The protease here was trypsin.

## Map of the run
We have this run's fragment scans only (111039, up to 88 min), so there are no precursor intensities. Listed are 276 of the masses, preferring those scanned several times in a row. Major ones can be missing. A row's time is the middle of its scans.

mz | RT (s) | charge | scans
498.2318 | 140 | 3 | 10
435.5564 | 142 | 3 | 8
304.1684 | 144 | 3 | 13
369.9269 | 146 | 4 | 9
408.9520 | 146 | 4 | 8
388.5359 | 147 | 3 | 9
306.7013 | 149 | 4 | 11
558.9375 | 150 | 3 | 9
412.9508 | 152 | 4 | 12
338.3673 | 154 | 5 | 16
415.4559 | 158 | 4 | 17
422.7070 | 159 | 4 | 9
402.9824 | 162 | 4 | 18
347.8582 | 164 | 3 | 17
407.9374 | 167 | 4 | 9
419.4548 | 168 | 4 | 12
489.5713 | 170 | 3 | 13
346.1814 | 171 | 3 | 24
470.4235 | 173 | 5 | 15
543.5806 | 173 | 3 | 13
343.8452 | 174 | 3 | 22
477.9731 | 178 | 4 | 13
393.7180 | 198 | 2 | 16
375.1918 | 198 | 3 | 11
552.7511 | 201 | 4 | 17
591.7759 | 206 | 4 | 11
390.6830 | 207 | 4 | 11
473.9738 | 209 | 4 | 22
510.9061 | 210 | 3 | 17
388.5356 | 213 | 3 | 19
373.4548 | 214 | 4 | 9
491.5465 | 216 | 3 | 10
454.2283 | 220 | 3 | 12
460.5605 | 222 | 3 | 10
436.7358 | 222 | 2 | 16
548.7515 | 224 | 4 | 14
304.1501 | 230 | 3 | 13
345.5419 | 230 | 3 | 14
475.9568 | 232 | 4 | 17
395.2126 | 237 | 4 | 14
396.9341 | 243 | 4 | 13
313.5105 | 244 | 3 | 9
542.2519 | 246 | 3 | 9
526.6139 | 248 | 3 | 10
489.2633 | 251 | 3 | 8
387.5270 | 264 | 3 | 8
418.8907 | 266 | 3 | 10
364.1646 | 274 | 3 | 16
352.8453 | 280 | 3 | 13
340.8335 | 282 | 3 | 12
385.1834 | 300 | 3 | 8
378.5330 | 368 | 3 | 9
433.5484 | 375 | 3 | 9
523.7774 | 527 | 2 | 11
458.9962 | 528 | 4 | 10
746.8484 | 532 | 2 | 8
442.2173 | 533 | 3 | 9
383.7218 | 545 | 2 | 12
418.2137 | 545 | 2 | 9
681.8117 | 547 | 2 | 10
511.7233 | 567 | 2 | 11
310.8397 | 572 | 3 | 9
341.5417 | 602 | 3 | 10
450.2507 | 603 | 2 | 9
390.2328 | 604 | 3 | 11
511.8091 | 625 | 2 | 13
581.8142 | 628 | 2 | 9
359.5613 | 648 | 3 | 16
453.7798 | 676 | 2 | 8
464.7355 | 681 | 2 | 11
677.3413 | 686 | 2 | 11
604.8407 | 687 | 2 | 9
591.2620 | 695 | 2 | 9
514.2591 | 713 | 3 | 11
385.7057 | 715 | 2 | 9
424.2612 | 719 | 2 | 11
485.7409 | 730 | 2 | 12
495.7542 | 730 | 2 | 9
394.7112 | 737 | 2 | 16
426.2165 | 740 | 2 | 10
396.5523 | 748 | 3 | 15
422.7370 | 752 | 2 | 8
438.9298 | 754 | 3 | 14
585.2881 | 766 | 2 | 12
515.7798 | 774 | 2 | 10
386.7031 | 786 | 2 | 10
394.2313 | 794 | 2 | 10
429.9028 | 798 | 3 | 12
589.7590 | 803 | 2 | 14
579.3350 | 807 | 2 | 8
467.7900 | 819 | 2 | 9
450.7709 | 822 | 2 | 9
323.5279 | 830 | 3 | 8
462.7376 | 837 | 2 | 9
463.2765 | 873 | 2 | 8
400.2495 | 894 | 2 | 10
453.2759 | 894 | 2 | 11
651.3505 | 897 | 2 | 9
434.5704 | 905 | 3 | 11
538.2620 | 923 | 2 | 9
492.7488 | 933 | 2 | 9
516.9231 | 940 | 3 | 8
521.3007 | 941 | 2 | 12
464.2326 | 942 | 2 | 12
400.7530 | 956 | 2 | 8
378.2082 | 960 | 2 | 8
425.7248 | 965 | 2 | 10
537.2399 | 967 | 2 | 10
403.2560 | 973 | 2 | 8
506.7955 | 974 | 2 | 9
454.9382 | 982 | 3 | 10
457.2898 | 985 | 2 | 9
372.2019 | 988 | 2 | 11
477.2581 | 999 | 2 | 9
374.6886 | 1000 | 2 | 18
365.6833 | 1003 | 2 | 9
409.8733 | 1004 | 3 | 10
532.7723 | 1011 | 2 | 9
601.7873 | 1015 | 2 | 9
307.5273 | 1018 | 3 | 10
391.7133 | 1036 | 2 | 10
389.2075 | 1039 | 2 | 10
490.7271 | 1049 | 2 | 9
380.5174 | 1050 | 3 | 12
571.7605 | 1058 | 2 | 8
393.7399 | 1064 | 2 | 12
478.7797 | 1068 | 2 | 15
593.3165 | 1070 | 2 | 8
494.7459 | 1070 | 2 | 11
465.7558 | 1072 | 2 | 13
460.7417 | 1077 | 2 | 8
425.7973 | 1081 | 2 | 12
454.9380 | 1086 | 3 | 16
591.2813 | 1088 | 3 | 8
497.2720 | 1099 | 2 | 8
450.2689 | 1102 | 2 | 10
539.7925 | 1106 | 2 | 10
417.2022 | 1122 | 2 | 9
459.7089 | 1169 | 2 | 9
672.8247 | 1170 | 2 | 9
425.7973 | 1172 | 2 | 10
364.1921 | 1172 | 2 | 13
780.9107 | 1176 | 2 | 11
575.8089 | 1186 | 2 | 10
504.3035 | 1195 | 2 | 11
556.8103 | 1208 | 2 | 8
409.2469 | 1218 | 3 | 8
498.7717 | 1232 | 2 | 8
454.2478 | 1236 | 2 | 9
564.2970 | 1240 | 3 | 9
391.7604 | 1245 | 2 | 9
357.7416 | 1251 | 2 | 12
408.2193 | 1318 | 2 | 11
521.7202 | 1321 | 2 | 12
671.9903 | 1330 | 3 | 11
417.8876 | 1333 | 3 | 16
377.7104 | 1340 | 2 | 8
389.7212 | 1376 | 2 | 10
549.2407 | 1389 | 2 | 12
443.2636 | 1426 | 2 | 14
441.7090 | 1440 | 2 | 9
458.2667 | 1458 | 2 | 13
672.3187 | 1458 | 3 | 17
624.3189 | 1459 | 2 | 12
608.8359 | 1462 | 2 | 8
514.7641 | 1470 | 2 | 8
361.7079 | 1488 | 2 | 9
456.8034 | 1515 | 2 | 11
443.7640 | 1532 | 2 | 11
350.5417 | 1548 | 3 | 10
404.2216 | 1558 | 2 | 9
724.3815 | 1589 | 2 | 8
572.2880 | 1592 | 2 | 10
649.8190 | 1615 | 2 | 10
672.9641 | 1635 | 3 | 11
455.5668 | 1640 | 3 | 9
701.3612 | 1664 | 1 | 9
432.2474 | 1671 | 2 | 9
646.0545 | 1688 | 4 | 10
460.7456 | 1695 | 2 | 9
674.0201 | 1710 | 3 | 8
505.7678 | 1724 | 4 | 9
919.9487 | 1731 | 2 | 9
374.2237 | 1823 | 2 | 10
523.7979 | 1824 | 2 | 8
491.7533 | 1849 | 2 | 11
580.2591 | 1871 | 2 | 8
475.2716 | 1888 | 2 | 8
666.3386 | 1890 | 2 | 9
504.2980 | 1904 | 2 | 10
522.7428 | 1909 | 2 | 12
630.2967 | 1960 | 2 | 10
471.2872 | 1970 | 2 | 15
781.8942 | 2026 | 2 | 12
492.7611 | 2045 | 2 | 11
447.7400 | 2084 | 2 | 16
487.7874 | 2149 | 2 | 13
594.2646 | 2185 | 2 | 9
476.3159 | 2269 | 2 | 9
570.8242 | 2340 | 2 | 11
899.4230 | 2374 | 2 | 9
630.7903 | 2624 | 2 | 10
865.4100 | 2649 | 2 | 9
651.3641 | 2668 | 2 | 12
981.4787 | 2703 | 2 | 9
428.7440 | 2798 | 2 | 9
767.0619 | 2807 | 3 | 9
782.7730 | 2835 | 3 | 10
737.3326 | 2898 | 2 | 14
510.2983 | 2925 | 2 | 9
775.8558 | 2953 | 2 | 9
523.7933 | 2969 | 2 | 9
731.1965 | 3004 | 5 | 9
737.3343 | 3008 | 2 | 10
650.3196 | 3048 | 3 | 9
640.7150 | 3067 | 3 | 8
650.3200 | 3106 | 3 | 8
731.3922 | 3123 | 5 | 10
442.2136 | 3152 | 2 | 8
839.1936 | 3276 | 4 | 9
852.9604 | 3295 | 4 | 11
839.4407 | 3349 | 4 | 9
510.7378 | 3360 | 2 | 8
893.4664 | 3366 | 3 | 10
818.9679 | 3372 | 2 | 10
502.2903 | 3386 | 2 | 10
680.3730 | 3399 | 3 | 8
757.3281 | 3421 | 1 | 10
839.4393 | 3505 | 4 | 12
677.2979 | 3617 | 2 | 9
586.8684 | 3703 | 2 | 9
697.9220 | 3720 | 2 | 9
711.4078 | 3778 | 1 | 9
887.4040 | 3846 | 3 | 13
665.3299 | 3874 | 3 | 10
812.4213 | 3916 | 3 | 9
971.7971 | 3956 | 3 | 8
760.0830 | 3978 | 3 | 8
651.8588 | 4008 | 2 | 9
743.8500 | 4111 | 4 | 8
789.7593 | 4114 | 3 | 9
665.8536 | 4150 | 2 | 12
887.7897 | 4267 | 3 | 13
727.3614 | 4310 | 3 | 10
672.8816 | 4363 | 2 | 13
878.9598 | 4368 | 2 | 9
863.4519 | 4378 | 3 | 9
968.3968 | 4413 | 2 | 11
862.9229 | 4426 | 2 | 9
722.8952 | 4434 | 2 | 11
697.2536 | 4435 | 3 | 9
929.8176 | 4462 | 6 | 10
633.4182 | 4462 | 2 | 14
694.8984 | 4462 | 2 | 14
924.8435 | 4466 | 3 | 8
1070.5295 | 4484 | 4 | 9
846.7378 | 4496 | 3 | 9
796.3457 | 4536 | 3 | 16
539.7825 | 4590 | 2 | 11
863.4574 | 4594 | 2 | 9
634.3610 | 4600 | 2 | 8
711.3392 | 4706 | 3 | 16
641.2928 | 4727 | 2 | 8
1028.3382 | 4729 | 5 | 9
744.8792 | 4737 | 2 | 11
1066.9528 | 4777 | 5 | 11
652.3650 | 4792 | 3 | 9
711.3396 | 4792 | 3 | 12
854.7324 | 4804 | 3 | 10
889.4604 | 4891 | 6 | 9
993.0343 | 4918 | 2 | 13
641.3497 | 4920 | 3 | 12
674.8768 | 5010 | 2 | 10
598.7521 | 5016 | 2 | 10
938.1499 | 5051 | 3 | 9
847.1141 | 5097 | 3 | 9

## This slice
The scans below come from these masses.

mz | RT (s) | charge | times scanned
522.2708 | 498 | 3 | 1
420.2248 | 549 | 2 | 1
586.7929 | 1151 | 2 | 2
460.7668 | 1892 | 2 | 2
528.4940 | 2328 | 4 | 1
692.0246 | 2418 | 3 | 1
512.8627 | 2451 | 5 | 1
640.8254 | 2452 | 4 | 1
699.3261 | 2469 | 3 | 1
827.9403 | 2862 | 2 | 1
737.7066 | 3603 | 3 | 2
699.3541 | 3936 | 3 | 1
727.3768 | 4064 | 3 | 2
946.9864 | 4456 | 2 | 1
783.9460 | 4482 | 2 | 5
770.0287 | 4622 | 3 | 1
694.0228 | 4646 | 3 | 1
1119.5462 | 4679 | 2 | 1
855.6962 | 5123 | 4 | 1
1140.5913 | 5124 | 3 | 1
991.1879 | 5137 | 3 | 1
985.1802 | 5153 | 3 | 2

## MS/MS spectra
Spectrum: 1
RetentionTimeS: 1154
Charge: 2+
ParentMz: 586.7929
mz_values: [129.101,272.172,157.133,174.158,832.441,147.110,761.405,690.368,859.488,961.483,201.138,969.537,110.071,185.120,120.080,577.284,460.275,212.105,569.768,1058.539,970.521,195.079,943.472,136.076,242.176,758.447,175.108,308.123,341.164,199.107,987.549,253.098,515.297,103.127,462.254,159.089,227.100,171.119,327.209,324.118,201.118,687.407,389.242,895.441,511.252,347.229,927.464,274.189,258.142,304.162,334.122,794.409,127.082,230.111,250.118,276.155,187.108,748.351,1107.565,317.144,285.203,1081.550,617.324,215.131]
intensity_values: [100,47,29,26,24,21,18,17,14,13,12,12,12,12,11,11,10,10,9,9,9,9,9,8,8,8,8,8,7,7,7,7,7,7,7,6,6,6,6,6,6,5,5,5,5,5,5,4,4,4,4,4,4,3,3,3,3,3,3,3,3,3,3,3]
Ions assigned:
y1-H2O+ 129.101
y1+ 147.110
b2-NH3+ 195.079
b2+ 212.105
b3-NH3+ 324.118
y3+ 347.229
y4+ 462.254
y5+ 577.284
y6+ 690.368
y7+ 761.405
y8+ 832.441
y9-H2O+ 943.472
y9+ 961.483
y10+ 1058.539
Best hit: NPEAALDDSLK, probability 99%

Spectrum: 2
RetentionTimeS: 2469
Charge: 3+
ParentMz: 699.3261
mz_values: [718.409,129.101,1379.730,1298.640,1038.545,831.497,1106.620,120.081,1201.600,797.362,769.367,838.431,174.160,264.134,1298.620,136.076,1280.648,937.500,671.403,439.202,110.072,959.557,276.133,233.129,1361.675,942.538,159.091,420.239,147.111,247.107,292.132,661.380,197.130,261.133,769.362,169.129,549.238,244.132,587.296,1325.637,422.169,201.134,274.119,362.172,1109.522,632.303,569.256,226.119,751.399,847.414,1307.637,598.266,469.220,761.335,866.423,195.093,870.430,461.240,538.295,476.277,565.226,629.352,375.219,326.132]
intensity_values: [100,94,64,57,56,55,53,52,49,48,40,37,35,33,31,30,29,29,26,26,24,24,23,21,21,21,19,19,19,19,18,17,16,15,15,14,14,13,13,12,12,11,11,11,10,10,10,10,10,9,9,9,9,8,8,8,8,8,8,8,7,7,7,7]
Ions assigned:
H immonium 110.072
Y immonium 136.076
W immonium 159.091
b2+ 195.093
y4-NH3++ 261.133
b3+ 326.132
b8-NH3++ 439.202
y4+ 538.295
b5+ 569.256
b7+ 797.362
y10+ 1298.620
Best hit: HGMKDEVPGWQEYYDKL at M+1, probability 55%

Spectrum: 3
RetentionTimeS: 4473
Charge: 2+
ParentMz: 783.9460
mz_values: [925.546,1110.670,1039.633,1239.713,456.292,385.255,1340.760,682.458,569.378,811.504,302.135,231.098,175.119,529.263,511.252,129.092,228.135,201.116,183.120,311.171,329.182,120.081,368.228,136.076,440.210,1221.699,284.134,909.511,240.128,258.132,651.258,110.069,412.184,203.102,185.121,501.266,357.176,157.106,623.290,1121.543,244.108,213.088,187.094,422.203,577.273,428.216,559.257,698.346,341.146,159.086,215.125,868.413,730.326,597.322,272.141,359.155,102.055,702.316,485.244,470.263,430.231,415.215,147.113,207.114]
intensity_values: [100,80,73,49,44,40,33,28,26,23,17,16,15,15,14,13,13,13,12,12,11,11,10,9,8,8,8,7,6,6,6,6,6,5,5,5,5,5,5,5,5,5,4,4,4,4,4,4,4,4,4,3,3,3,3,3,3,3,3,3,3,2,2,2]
Ions assigned:
E immonium 102.055
y1+ 175.119
TE-CO internal 203.102
TE-H2O internal 213.088
b3+ 228.135
TE internal 231.098
TEA internal 302.135
b4-H2O+ 311.171
b4+ 329.182
INE internal 357.176
y3-NH3+ 368.228
y3+ 385.255
EAIN internal 428.216
b5-H2O+ 440.210
y4+ 456.292
INEL internal 470.263
a6+ 501.266
b6-H2O+ 511.252
b6+ 529.263
y5+ 569.378
y6+ 682.458
y7+ 811.504
b9-NH3+ 868.413
y8+ 925.546
Best hit: AGVTEAINELLAPIR, probability 99%

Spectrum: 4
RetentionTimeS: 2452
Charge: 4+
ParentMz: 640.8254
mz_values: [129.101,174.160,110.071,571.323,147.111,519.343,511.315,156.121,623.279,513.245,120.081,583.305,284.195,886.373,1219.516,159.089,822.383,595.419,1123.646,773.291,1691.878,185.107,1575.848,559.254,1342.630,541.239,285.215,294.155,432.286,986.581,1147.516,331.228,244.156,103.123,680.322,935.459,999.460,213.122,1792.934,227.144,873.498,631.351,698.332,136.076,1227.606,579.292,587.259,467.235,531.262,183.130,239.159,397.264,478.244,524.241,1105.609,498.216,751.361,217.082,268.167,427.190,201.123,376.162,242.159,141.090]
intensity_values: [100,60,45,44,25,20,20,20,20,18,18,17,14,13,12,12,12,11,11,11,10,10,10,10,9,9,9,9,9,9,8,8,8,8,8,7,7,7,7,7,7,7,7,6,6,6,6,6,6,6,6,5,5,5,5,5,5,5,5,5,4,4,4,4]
Ions assigned:
H immonium 110.071
a2+ 129.101
y1+ 147.111
b3+ 294.155
y3+ 331.228
y4+ 432.286
b5+ 498.216
b7-H2O+ 680.322
b7+ 698.332
b8-H2O+ 751.361
y8+ 873.498
y9+ 986.581
b19-H2O++ 999.460
y10+ 1123.646
y14+ 1575.848
Best hit: VGHM(ox)GISATDDSLHHIDNVLTAIK, probability 90%

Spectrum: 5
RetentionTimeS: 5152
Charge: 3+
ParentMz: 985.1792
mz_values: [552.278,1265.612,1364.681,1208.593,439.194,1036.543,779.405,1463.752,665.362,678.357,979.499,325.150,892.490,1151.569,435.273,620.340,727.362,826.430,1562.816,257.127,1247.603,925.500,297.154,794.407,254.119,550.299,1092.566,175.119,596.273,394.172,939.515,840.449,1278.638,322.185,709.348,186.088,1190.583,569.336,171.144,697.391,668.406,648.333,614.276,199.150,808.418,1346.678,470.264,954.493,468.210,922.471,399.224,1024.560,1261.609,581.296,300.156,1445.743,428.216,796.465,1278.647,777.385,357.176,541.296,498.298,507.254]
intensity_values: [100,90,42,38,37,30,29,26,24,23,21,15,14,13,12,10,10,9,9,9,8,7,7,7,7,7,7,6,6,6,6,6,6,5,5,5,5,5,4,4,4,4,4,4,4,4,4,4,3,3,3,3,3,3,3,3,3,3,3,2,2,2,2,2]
Ions assigned:
y1+ 175.119
AN internal 186.088
AAN internal 257.127
a4+ 297.154
IDA internal 300.156
y2+ 322.185
b4+ 325.150
GIDA internal 357.176
DALV internal 399.224
IEQG internal 428.216
y3+ 435.273
b5+ 439.194
NLIE internal 470.264
y4+ 550.299
b6+ 552.278
b7-NH3+ 648.333
b7+ 665.362
y6+ 678.357
b8-NH3+ 777.385
y7+ 779.405
b8+ 794.407
y8+ 892.490
b9+ 922.471
y10+ 1036.543
b11+ 1092.566
y11+ 1151.569
y12+ 1208.593
y13-H2O+ 1247.603
b13-NH3+ 1261.609
y13+ 1265.612
b13+ 1278.638
y14-H2O+ 1346.678
y14+ 1364.681
y15-H2O+ 1445.743
y15+ 1463.752
y16+ 1562.816
Best hit: (pyro)-QAAANLIEQGIDALVVVGGDGSLTGADLFR, probability 99%

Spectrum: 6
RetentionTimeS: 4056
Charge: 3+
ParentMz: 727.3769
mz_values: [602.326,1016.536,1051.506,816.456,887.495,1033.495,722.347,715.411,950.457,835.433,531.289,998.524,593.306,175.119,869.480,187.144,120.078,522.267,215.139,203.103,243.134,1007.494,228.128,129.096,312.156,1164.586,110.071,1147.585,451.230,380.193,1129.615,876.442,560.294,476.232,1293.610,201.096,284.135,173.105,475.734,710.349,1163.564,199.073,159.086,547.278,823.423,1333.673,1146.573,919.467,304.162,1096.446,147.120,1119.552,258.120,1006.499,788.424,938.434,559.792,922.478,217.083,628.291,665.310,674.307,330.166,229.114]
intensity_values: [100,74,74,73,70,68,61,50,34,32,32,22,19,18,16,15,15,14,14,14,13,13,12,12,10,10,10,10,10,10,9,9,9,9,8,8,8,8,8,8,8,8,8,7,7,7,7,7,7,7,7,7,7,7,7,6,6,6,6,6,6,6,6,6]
Ions assigned:
H immonium 110.071
y1+ 175.119
DT-H2O internal 199.073
a2+ 215.139
DT internal 217.083
b2+ 243.134
y2+ 304.162
IDT-H2O internal 312.156
IDT internal 330.166
b3+ 380.193
b4+ 451.230
b9++ 475.734
b9++ iso1 476.232
b5+ 522.267
y4+ 531.289
b6+ 593.306
y5+ 602.326
y6+ 715.411
b7+ 722.347
y7+ 816.456
b8+ 835.433
y8-H2O+ 869.480
y8+ 887.495
b9+ 950.457
y9-H2O+ 998.524
y9+ 1016.536
b10-H2O+ 1033.495
b10+ 1051.506
y10+ 1129.615
b11-H2O+ 1146.573
b11-H2O+ iso1 1147.585
b11+ 1164.586
Best hit: LEHAAAEIDTLEATIANLER, probability 99%

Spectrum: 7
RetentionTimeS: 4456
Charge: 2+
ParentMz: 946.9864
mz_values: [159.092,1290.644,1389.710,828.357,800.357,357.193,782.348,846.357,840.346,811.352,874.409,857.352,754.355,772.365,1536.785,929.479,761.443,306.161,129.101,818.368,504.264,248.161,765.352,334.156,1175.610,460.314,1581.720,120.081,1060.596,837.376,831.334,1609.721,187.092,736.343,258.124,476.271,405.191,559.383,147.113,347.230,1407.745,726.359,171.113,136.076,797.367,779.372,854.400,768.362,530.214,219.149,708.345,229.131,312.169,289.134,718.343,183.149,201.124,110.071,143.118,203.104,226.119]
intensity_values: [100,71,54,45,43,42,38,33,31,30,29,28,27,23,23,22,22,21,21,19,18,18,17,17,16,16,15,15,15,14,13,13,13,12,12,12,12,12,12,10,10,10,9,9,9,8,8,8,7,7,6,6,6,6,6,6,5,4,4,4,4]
Ions assigned:
F immonium 120.081
y1-H2O+ 129.101
a2+ 143.118
y1+ 147.113
W immonium 159.092
b2+ 171.113
LS internal 201.124
y2+ 248.161
AW internal 258.124
WF-CO internal 306.161
WF internal 334.156
y3+ 347.230
b3+ 357.193
AWF internal 405.191
y4+ 460.314
b4+ 504.264
y5+ 559.383
y7+ 761.443
y10+ 1060.596
y11+ 1175.610
y12+ 1290.644
y13+ 1389.710
y14+ 1536.785
Best hit: VAWFVDDDALSDVLVTK, probability 99%

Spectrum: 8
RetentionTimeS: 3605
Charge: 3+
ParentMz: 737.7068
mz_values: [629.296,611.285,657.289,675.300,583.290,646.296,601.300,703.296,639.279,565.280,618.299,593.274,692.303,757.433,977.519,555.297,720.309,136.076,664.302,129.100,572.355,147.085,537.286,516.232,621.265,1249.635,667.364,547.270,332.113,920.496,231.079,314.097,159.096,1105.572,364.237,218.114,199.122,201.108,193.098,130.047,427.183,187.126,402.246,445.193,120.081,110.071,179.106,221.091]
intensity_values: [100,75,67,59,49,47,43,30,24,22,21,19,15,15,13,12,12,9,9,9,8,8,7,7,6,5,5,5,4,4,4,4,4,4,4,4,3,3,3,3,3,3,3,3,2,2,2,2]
Ions assigned:
Y immonium 136.076
b3-H2O+ 314.097
b3+ 332.113
y3+ 402.246
b4-H2O+ 427.183
b4+ 445.193
b5+ 516.232
y5+ 572.355
y7+ 757.433
y8+ 920.496
y9+ 977.519
y10+ 1105.572
y12+ 1249.635
Best hit: DDTLALIGYGSQGYGQGLNLR, probability 90%

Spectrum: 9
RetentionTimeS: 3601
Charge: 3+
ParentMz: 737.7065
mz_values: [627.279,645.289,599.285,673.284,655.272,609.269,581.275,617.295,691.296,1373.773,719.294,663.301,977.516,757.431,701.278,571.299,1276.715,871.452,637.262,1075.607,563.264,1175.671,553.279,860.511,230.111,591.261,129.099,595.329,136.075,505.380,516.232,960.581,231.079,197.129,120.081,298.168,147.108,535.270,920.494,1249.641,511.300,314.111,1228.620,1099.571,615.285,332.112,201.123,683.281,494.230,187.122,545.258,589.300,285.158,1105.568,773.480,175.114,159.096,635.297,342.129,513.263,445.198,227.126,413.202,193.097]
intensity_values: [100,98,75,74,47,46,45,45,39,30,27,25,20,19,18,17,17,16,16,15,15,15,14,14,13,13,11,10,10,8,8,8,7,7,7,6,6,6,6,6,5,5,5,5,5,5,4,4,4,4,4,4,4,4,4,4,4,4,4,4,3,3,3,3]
The same precursor as scan 8 and at about the same time. Shared peaks include scan 8's b3+, b4+, b5+, y7+, y8+, y9+, y10+ and y12+.
Ions assigned:
Y immonium 136.075
b3+ 332.112
b4+ 445.198
b5+ 516.232
y7+ 757.431
y8+ 920.494
y9+ 977.516
y10+ 1105.568
y12+ 1249.641
Best hit: DDTLALIGYGSQGYGQGLNLR, probability 90%

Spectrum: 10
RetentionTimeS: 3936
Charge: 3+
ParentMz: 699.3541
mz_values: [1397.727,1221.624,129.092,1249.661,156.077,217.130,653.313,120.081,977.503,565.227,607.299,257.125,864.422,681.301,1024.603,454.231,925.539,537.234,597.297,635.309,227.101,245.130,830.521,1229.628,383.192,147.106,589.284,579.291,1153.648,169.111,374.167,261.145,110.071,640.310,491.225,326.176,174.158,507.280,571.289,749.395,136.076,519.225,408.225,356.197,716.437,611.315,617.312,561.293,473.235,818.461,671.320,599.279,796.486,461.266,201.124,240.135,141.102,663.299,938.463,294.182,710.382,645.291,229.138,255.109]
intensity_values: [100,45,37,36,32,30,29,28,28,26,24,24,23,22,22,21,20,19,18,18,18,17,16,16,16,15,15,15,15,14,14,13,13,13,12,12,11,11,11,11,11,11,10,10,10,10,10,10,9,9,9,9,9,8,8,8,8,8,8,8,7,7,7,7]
Ions assigned:
F immonium 120.081
b4-H2O+ 255.109
y2+ 294.182
y3+ 408.225
b8-H2O+ 597.297
y10++ 611.315
b9-H2O+ 710.382
y6+ 749.395
y7+ 864.422
y8+ 977.503
y10+ 1221.624
Best hit: AGGSAASLIM(ox)PFLDNQVNFK, probability 90%

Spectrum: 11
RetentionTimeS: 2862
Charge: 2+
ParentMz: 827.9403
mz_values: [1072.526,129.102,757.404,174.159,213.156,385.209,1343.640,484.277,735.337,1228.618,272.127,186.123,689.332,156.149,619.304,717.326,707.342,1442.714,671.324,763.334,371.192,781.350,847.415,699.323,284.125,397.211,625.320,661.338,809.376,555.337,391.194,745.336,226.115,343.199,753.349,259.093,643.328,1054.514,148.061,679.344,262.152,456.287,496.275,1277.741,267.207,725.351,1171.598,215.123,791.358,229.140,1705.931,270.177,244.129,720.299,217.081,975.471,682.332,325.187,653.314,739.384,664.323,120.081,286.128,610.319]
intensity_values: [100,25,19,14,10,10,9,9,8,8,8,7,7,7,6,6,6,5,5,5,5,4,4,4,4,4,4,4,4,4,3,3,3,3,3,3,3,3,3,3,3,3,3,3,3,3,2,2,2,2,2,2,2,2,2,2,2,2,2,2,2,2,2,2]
Ions assigned:
ES internal 217.081
y2+ 262.152
VPQ internal 325.187
VVDG internal 371.192
y3+ 391.194
b5+ 484.277
y5+ 619.304
y7+ 847.415
y8+ 975.471
y9-H2O+ 1054.514
y9+ 1072.526
y10+ 1171.598
y11+ 1228.618
y12+ 1343.640
y13+ 1442.714
Best hit: LVVDGVPQLDIDESR, probability 90%

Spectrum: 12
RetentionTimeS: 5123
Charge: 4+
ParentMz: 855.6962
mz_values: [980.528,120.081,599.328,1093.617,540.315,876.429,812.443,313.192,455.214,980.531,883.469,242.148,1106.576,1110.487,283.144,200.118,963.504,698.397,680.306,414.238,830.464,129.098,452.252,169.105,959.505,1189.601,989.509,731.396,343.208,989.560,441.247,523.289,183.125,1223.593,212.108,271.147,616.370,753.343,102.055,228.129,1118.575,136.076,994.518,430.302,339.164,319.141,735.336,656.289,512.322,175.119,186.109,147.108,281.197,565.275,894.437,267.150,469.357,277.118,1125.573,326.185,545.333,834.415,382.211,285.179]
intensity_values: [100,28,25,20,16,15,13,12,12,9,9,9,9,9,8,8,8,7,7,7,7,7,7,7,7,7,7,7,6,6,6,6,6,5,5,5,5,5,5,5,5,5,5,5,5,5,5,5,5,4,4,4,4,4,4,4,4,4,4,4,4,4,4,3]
Ions assigned:
E immonium 102.055
F immonium 120.081
y1+ 175.119
b3+ 242.148
b4+ 313.192
FGN internal 319.141
y3-NH3+ 326.185
y3+ 343.208
PANV internal 382.211
y4+ 414.238
b5+ 441.247
PELD internal 455.214
a6+ 512.322
b6-NH3+ 523.289
b6+ 540.315
y6+ 599.328
PNSVEE internal 656.289
y7+ 698.397
y8+ 812.443
y9+ 883.469
y10-NH3+ 963.504
y10+ 980.528
b10+ 994.518
y11+ 1093.617
Best hit: GALAQVPELDPNSVEEIFFGNVLPANVGQAPAR, probability 90%

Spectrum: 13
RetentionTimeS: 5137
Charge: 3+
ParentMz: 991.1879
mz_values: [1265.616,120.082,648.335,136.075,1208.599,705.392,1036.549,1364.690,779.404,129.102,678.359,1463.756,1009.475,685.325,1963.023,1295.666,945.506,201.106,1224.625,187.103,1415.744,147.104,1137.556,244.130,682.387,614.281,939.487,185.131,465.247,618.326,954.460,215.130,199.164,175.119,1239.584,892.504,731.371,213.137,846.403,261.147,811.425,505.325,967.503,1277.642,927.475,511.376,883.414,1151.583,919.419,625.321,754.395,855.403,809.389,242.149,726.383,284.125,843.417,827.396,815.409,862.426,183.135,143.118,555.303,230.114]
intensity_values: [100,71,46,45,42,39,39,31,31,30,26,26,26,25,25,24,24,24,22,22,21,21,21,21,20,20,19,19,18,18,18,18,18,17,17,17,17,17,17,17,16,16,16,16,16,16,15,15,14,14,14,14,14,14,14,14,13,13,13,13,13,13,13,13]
Ions assigned:
F immonium 120.082
y1+ 175.119
TGA internal 230.114
y6+ 678.359
b7+ 682.387
y7+ 779.404
b8+ 811.425
y8+ 892.504
b9+ 939.487
y10+ 1036.549
y11+ 1151.583
y12+ 1208.599
b12+ 1224.625
y13+ 1265.616
b13-H2O+ 1277.642
b13+ 1295.666
y14+ 1364.690
y15+ 1463.756
Best hit: QAAANLIEQGIDALVVVGGDGSLTGADLFR at M+1, probability 99%

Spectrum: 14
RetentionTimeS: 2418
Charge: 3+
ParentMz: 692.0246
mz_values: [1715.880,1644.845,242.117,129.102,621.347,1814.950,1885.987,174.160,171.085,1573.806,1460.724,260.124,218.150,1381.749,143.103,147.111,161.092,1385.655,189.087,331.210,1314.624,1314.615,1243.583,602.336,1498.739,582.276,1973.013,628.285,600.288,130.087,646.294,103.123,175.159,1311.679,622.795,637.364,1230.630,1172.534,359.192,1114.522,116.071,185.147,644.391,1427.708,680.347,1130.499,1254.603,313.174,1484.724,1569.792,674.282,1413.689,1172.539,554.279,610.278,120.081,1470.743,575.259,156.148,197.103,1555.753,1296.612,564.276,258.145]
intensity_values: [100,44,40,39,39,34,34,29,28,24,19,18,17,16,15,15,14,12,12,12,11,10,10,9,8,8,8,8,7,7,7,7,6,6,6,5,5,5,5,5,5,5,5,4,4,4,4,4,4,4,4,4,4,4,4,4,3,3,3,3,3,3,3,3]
Ions assigned:
y1-H2O+ 129.102
y1-NH3+ 130.087
y1+ 147.111
a2+ 161.092
b2+ 189.087
y2+ 218.150
b3-H2O+ 242.117
SAV internal 258.145
b3+ 260.124
b4+ 359.192
y12++ 680.347
y11+ 1230.630
y13+ 1460.724
y14+ 1573.806
y15+ 1644.845
y16+ 1715.880
y17+ 1814.950
y18+ 1885.987
y19+ 1973.013
Best hit: TSAVAALTEVREEDEAALAK, probability 99%

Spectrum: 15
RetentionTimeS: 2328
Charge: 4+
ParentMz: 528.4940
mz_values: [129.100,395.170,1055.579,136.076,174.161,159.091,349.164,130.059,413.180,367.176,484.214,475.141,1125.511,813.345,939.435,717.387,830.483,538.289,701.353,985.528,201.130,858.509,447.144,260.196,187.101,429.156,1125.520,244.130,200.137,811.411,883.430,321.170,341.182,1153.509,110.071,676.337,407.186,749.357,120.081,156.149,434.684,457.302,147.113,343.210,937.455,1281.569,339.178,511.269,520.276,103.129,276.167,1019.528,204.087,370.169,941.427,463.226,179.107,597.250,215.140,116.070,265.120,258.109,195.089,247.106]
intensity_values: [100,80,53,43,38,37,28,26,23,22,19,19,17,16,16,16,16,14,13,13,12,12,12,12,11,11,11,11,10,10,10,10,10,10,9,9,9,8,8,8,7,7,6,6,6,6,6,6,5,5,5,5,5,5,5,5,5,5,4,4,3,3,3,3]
Ions assigned:
H immonium 110.071
Y immonium 136.076
W immonium 159.091
b2+ 195.089
y2+ 260.196
b7++ 407.186
b9++ 484.214
y4-H2O+ 520.276
y4+ 538.289
y5+ 701.353
b7-CH4SO+ 749.357
b7+ 813.345
y7-NH3+ 941.427
a10+ 1125.511
b10+ 1153.509
b11+ 1281.569
Best hit: HGM(ox)KDEVPGWQEYYDKL, probability 99%

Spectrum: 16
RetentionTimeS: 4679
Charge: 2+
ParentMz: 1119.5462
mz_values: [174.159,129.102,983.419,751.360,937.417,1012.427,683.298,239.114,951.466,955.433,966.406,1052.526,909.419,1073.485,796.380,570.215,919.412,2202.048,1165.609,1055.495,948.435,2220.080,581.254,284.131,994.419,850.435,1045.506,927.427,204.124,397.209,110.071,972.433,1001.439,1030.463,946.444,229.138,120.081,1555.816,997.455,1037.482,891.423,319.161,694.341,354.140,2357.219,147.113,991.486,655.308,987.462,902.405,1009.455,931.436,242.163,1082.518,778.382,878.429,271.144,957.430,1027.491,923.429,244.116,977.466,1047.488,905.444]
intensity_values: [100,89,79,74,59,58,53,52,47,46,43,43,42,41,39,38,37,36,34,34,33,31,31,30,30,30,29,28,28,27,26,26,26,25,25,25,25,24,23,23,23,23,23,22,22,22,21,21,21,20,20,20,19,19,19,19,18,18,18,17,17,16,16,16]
Ions assigned:
H immonium 110.071
F immonium 120.081
y1-H2O+ 129.102
y1+ 147.113
b2+ 239.114
y3+ 319.161
b3+ 354.140
b5+ 570.215
y5+ 581.254
a6+ 655.308
b6+ 683.298
y6+ 694.341
y7+ 751.360
b7+ 796.380
y8+ 850.435
y18-H2O++ 991.486
b19-H2O++ 1037.482
y10+ 1052.526
b9+ 1073.485
y11+ 1165.609
y14+ 1555.816
Best hit: THDTDILNYLTTVGLFDDGK, probability 99%

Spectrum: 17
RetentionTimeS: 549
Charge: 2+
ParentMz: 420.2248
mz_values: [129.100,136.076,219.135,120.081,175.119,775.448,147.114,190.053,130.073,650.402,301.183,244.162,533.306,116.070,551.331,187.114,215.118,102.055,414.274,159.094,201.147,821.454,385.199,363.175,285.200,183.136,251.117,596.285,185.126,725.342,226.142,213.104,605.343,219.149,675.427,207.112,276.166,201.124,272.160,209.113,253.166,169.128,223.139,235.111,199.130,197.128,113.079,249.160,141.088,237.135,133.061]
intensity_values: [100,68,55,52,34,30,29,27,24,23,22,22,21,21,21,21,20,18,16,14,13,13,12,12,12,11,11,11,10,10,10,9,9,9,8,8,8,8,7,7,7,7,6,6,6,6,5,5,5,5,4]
Ions assigned:
y1+ 147.114
b1+ 190.053
y2+ 244.162
y5++ 276.166
y3+ 301.183
y4+ 414.274
y5+ 551.331
b5+ 596.285
y6+ 650.402
Best hit: (ac)-M(ox)VHLGPK, probability 99%

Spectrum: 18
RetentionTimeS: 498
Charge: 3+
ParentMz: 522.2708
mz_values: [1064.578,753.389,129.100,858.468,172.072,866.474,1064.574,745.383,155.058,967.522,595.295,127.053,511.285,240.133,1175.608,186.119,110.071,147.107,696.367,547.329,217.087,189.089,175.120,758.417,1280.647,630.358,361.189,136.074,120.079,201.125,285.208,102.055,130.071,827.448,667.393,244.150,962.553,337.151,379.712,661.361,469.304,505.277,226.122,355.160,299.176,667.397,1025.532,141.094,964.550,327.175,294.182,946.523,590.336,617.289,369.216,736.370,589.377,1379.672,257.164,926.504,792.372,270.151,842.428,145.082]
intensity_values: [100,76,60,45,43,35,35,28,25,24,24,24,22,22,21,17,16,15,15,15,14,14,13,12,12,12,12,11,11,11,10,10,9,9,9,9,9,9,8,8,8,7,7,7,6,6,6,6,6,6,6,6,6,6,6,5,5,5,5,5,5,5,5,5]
Ions assigned:
E immonium 102.055
Y immonium 136.074
b2+ 172.072
a3+ 257.164
b4-NH3+ 355.160
PTIG internal 369.216
y6+ 696.367
y14-H2O++ 745.383
y7+ 753.389
y8+ 866.474
y9+ 967.522
y10+ 1064.574
y11-H2O+ 1175.608
y12+ 1280.647
Best hit: GNISEPTIGYGSNKK, probability 99%

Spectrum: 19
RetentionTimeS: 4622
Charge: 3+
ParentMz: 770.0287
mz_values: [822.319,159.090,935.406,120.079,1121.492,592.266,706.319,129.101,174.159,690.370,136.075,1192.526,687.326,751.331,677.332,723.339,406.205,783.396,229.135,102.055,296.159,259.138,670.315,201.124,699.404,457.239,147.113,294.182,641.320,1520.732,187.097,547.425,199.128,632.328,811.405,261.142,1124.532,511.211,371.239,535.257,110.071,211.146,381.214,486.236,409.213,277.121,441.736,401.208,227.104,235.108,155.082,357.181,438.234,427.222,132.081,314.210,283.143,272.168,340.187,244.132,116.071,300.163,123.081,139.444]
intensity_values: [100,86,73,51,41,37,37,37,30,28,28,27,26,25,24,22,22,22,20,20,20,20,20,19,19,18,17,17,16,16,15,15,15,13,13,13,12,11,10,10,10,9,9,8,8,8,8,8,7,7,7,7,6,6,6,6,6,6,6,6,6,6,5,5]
Ions assigned:
a1+ 102.055
F immonium 120.079
W immonium 159.090
PI internal 211.146
FS internal 235.108
PIE internal 340.187
IEGG internal 357.181
y4+ 406.205
b4-H2O+ 409.213
b4+ 427.222
AWLD internal 486.236
y5+ 535.257
y6+ 592.266
b7+ 670.315
b8+ 783.396
y8+ 822.319
y9+ 935.406
y10+ 1121.492
y11+ 1192.526
Best hit: ESPIEGGLFSVAWLDDGEGSSR, probability 90%

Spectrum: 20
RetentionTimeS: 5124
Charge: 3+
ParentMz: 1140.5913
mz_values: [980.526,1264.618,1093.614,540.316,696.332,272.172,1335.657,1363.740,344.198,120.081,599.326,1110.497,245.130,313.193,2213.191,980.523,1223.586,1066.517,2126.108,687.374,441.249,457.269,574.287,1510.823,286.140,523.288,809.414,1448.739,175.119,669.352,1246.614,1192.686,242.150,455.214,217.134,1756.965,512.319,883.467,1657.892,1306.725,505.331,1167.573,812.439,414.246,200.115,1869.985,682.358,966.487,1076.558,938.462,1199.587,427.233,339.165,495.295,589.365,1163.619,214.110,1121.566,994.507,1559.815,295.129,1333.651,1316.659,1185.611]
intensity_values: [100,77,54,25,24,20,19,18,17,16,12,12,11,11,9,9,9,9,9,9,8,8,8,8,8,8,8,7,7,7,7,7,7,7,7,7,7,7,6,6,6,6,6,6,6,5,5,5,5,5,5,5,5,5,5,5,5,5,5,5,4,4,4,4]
Same neutral mass as scan 12, at another charge and at about the same time. The peaks in common include that scan's b10+, y1+, y4+, y6+, y8+, y9+, y10+ and y11+.
Ions assigned:
F immonium 120.081
y1+ 175.119
b3+ 242.150
b4+ 313.193
y4+ 414.246
b5+ 441.249
PELD internal 455.214
a6+ 512.319
b6-NH3+ 523.288
b6+ 540.316
y6+ 599.326
y8+ 812.439
y9+ 883.467
y10+ 980.526
b10+ 994.507
y11+ 1093.614
y12+ 1192.686
y13+ 1306.725
y14+ 1363.740
y15+ 1510.823
y16+ 1657.892
Best hit: GALAQVPELDPNSVEEIFFGNVLPANVGQAPAR, probability 95%

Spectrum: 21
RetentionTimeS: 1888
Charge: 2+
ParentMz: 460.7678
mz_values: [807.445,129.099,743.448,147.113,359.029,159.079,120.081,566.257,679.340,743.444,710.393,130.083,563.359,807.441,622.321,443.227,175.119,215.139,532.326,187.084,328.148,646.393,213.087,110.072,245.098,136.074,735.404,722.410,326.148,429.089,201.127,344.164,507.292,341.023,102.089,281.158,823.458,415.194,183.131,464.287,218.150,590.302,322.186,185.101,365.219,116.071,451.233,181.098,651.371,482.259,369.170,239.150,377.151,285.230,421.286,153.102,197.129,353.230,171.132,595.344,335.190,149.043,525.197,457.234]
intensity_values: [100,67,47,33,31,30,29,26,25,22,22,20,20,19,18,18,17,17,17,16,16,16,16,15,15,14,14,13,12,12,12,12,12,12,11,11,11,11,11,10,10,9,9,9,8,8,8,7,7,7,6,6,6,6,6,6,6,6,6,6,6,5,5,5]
Ions assigned:
F immonium 120.081
y1+ 147.113
y2+ 218.150
PM(ox)V internal 344.164
y3+ 365.219
y4+ 464.287
y5+ 563.359
PM(ox)VVF internal 590.302
y6-CH4SO+ 646.393
y6+ 710.393
y7-CH4SO+ 743.448
y7+ 807.445
Best hit: IPM(ox)VVFAK, probability 99%

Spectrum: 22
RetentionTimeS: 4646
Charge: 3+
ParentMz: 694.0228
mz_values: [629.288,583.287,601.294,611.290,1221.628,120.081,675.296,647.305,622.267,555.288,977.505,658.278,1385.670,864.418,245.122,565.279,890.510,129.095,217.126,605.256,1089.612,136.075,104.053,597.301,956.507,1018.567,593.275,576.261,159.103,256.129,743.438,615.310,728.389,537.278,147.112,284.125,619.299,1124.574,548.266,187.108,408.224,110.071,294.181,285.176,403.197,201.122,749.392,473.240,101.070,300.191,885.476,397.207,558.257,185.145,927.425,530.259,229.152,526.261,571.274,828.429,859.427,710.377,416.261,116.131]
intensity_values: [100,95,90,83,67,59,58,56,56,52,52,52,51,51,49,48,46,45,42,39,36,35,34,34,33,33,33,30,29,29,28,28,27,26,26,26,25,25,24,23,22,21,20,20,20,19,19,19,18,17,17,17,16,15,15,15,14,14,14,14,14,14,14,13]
Relative to scan 10, this peptide measures about 15.99 Da lighter. The peaks in common include that scan's y2+, y3+, y6+, y7+, y8+ and y10+.
Ions assigned:
a2+ 101.070
M immonium 104.053
F immonium 120.081
y1+ 147.112
y2+ 294.181
y3+ 408.224
PFLD internal 473.240
b8-H2O+ 597.301
b8+ 615.310
b9-H2O+ 710.377
b9+ 728.389
y6+ 749.392
b10+ 859.427
y7+ 864.418
y8+ 977.505
y9+ 1124.574
y10+ 1221.628
Best hit: AGGSAASLIMPFLDNQVNFK, probability 99%

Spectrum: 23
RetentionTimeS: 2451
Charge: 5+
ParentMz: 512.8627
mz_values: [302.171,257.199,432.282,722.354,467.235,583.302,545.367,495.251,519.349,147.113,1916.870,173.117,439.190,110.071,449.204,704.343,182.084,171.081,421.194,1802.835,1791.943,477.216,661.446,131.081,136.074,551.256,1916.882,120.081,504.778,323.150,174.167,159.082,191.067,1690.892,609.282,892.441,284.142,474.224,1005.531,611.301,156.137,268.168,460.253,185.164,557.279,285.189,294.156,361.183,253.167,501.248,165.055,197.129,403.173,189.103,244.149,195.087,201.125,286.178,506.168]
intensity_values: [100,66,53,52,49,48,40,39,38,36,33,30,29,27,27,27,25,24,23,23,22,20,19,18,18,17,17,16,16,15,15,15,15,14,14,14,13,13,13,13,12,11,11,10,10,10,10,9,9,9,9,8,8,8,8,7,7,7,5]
The same neutral mass as scan 4, at another charge and at about the same time. The peaks in common include that scan's b3+, y1+ and y4+.
Ions assigned:
H immonium 110.071
y1+ 147.113
LTA-H2O internal 268.168
LTA internal 286.178
b3+ 294.156
y4+ 432.282
y5+ 545.367
a6+ 583.302
b6+ 611.301
y15+ 1690.892
y16+ 1791.943
b17+ 1802.835
b18+ 1916.870
Best hit: VGHM(ox)GISATDDSLHHIDNVLTAIK, probability 90%

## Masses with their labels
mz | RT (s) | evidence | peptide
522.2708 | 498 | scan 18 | GNISEPTIGYGSNKK
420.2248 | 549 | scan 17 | (ac)-M(ox)VHLGPK
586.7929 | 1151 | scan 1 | NPEAALDDSLK
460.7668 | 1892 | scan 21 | IPM(ox)VVFAK
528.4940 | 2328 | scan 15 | HGM(ox)KDEVPGWQEYYDKL
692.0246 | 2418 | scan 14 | TSAVAALTEVREEDEAALAK
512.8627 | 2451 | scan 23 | VGHM(ox)GISATDDSLHHIDNVLTAIK
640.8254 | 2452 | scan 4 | VGHM(ox)GISATDDSLHHIDNVLTAIK
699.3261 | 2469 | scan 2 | HGMKDEVPGWQEYYDKL at M+1 (uncertain)
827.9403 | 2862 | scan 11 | LVVDGVPQLDIDESR
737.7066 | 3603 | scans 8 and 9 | DDTLALIGYGSQGYGQGLNLR
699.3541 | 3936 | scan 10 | AGGSAASLIM(ox)PFLDNQVNFK
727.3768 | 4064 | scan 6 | LEHAAAEIDTLEATIANLER
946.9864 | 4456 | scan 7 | VAWFVDDDALSDVLVTK
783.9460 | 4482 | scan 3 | AGVTEAINELLAPIR
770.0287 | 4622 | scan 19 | ESPIEGGLFSVAWLDDGEGSSR
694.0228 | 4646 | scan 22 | AGGSAASLIMPFLDNQVNFK
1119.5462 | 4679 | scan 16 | THDTDILNYLTTVGLFDDGK
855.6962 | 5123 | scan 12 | GALAQVPELDPNSVEEIFFGNVLPANVGQAPAR
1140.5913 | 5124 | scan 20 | GALAQVPELDPNSVEEIFFGNVLPANVGQAPAR
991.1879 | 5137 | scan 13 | QAAANLIEQGIDALVVVGGDGSLTGADLFR at M+1
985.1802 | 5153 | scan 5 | (pyro)-QAAANLIEQGIDALVVVGGDGSLTGADLFR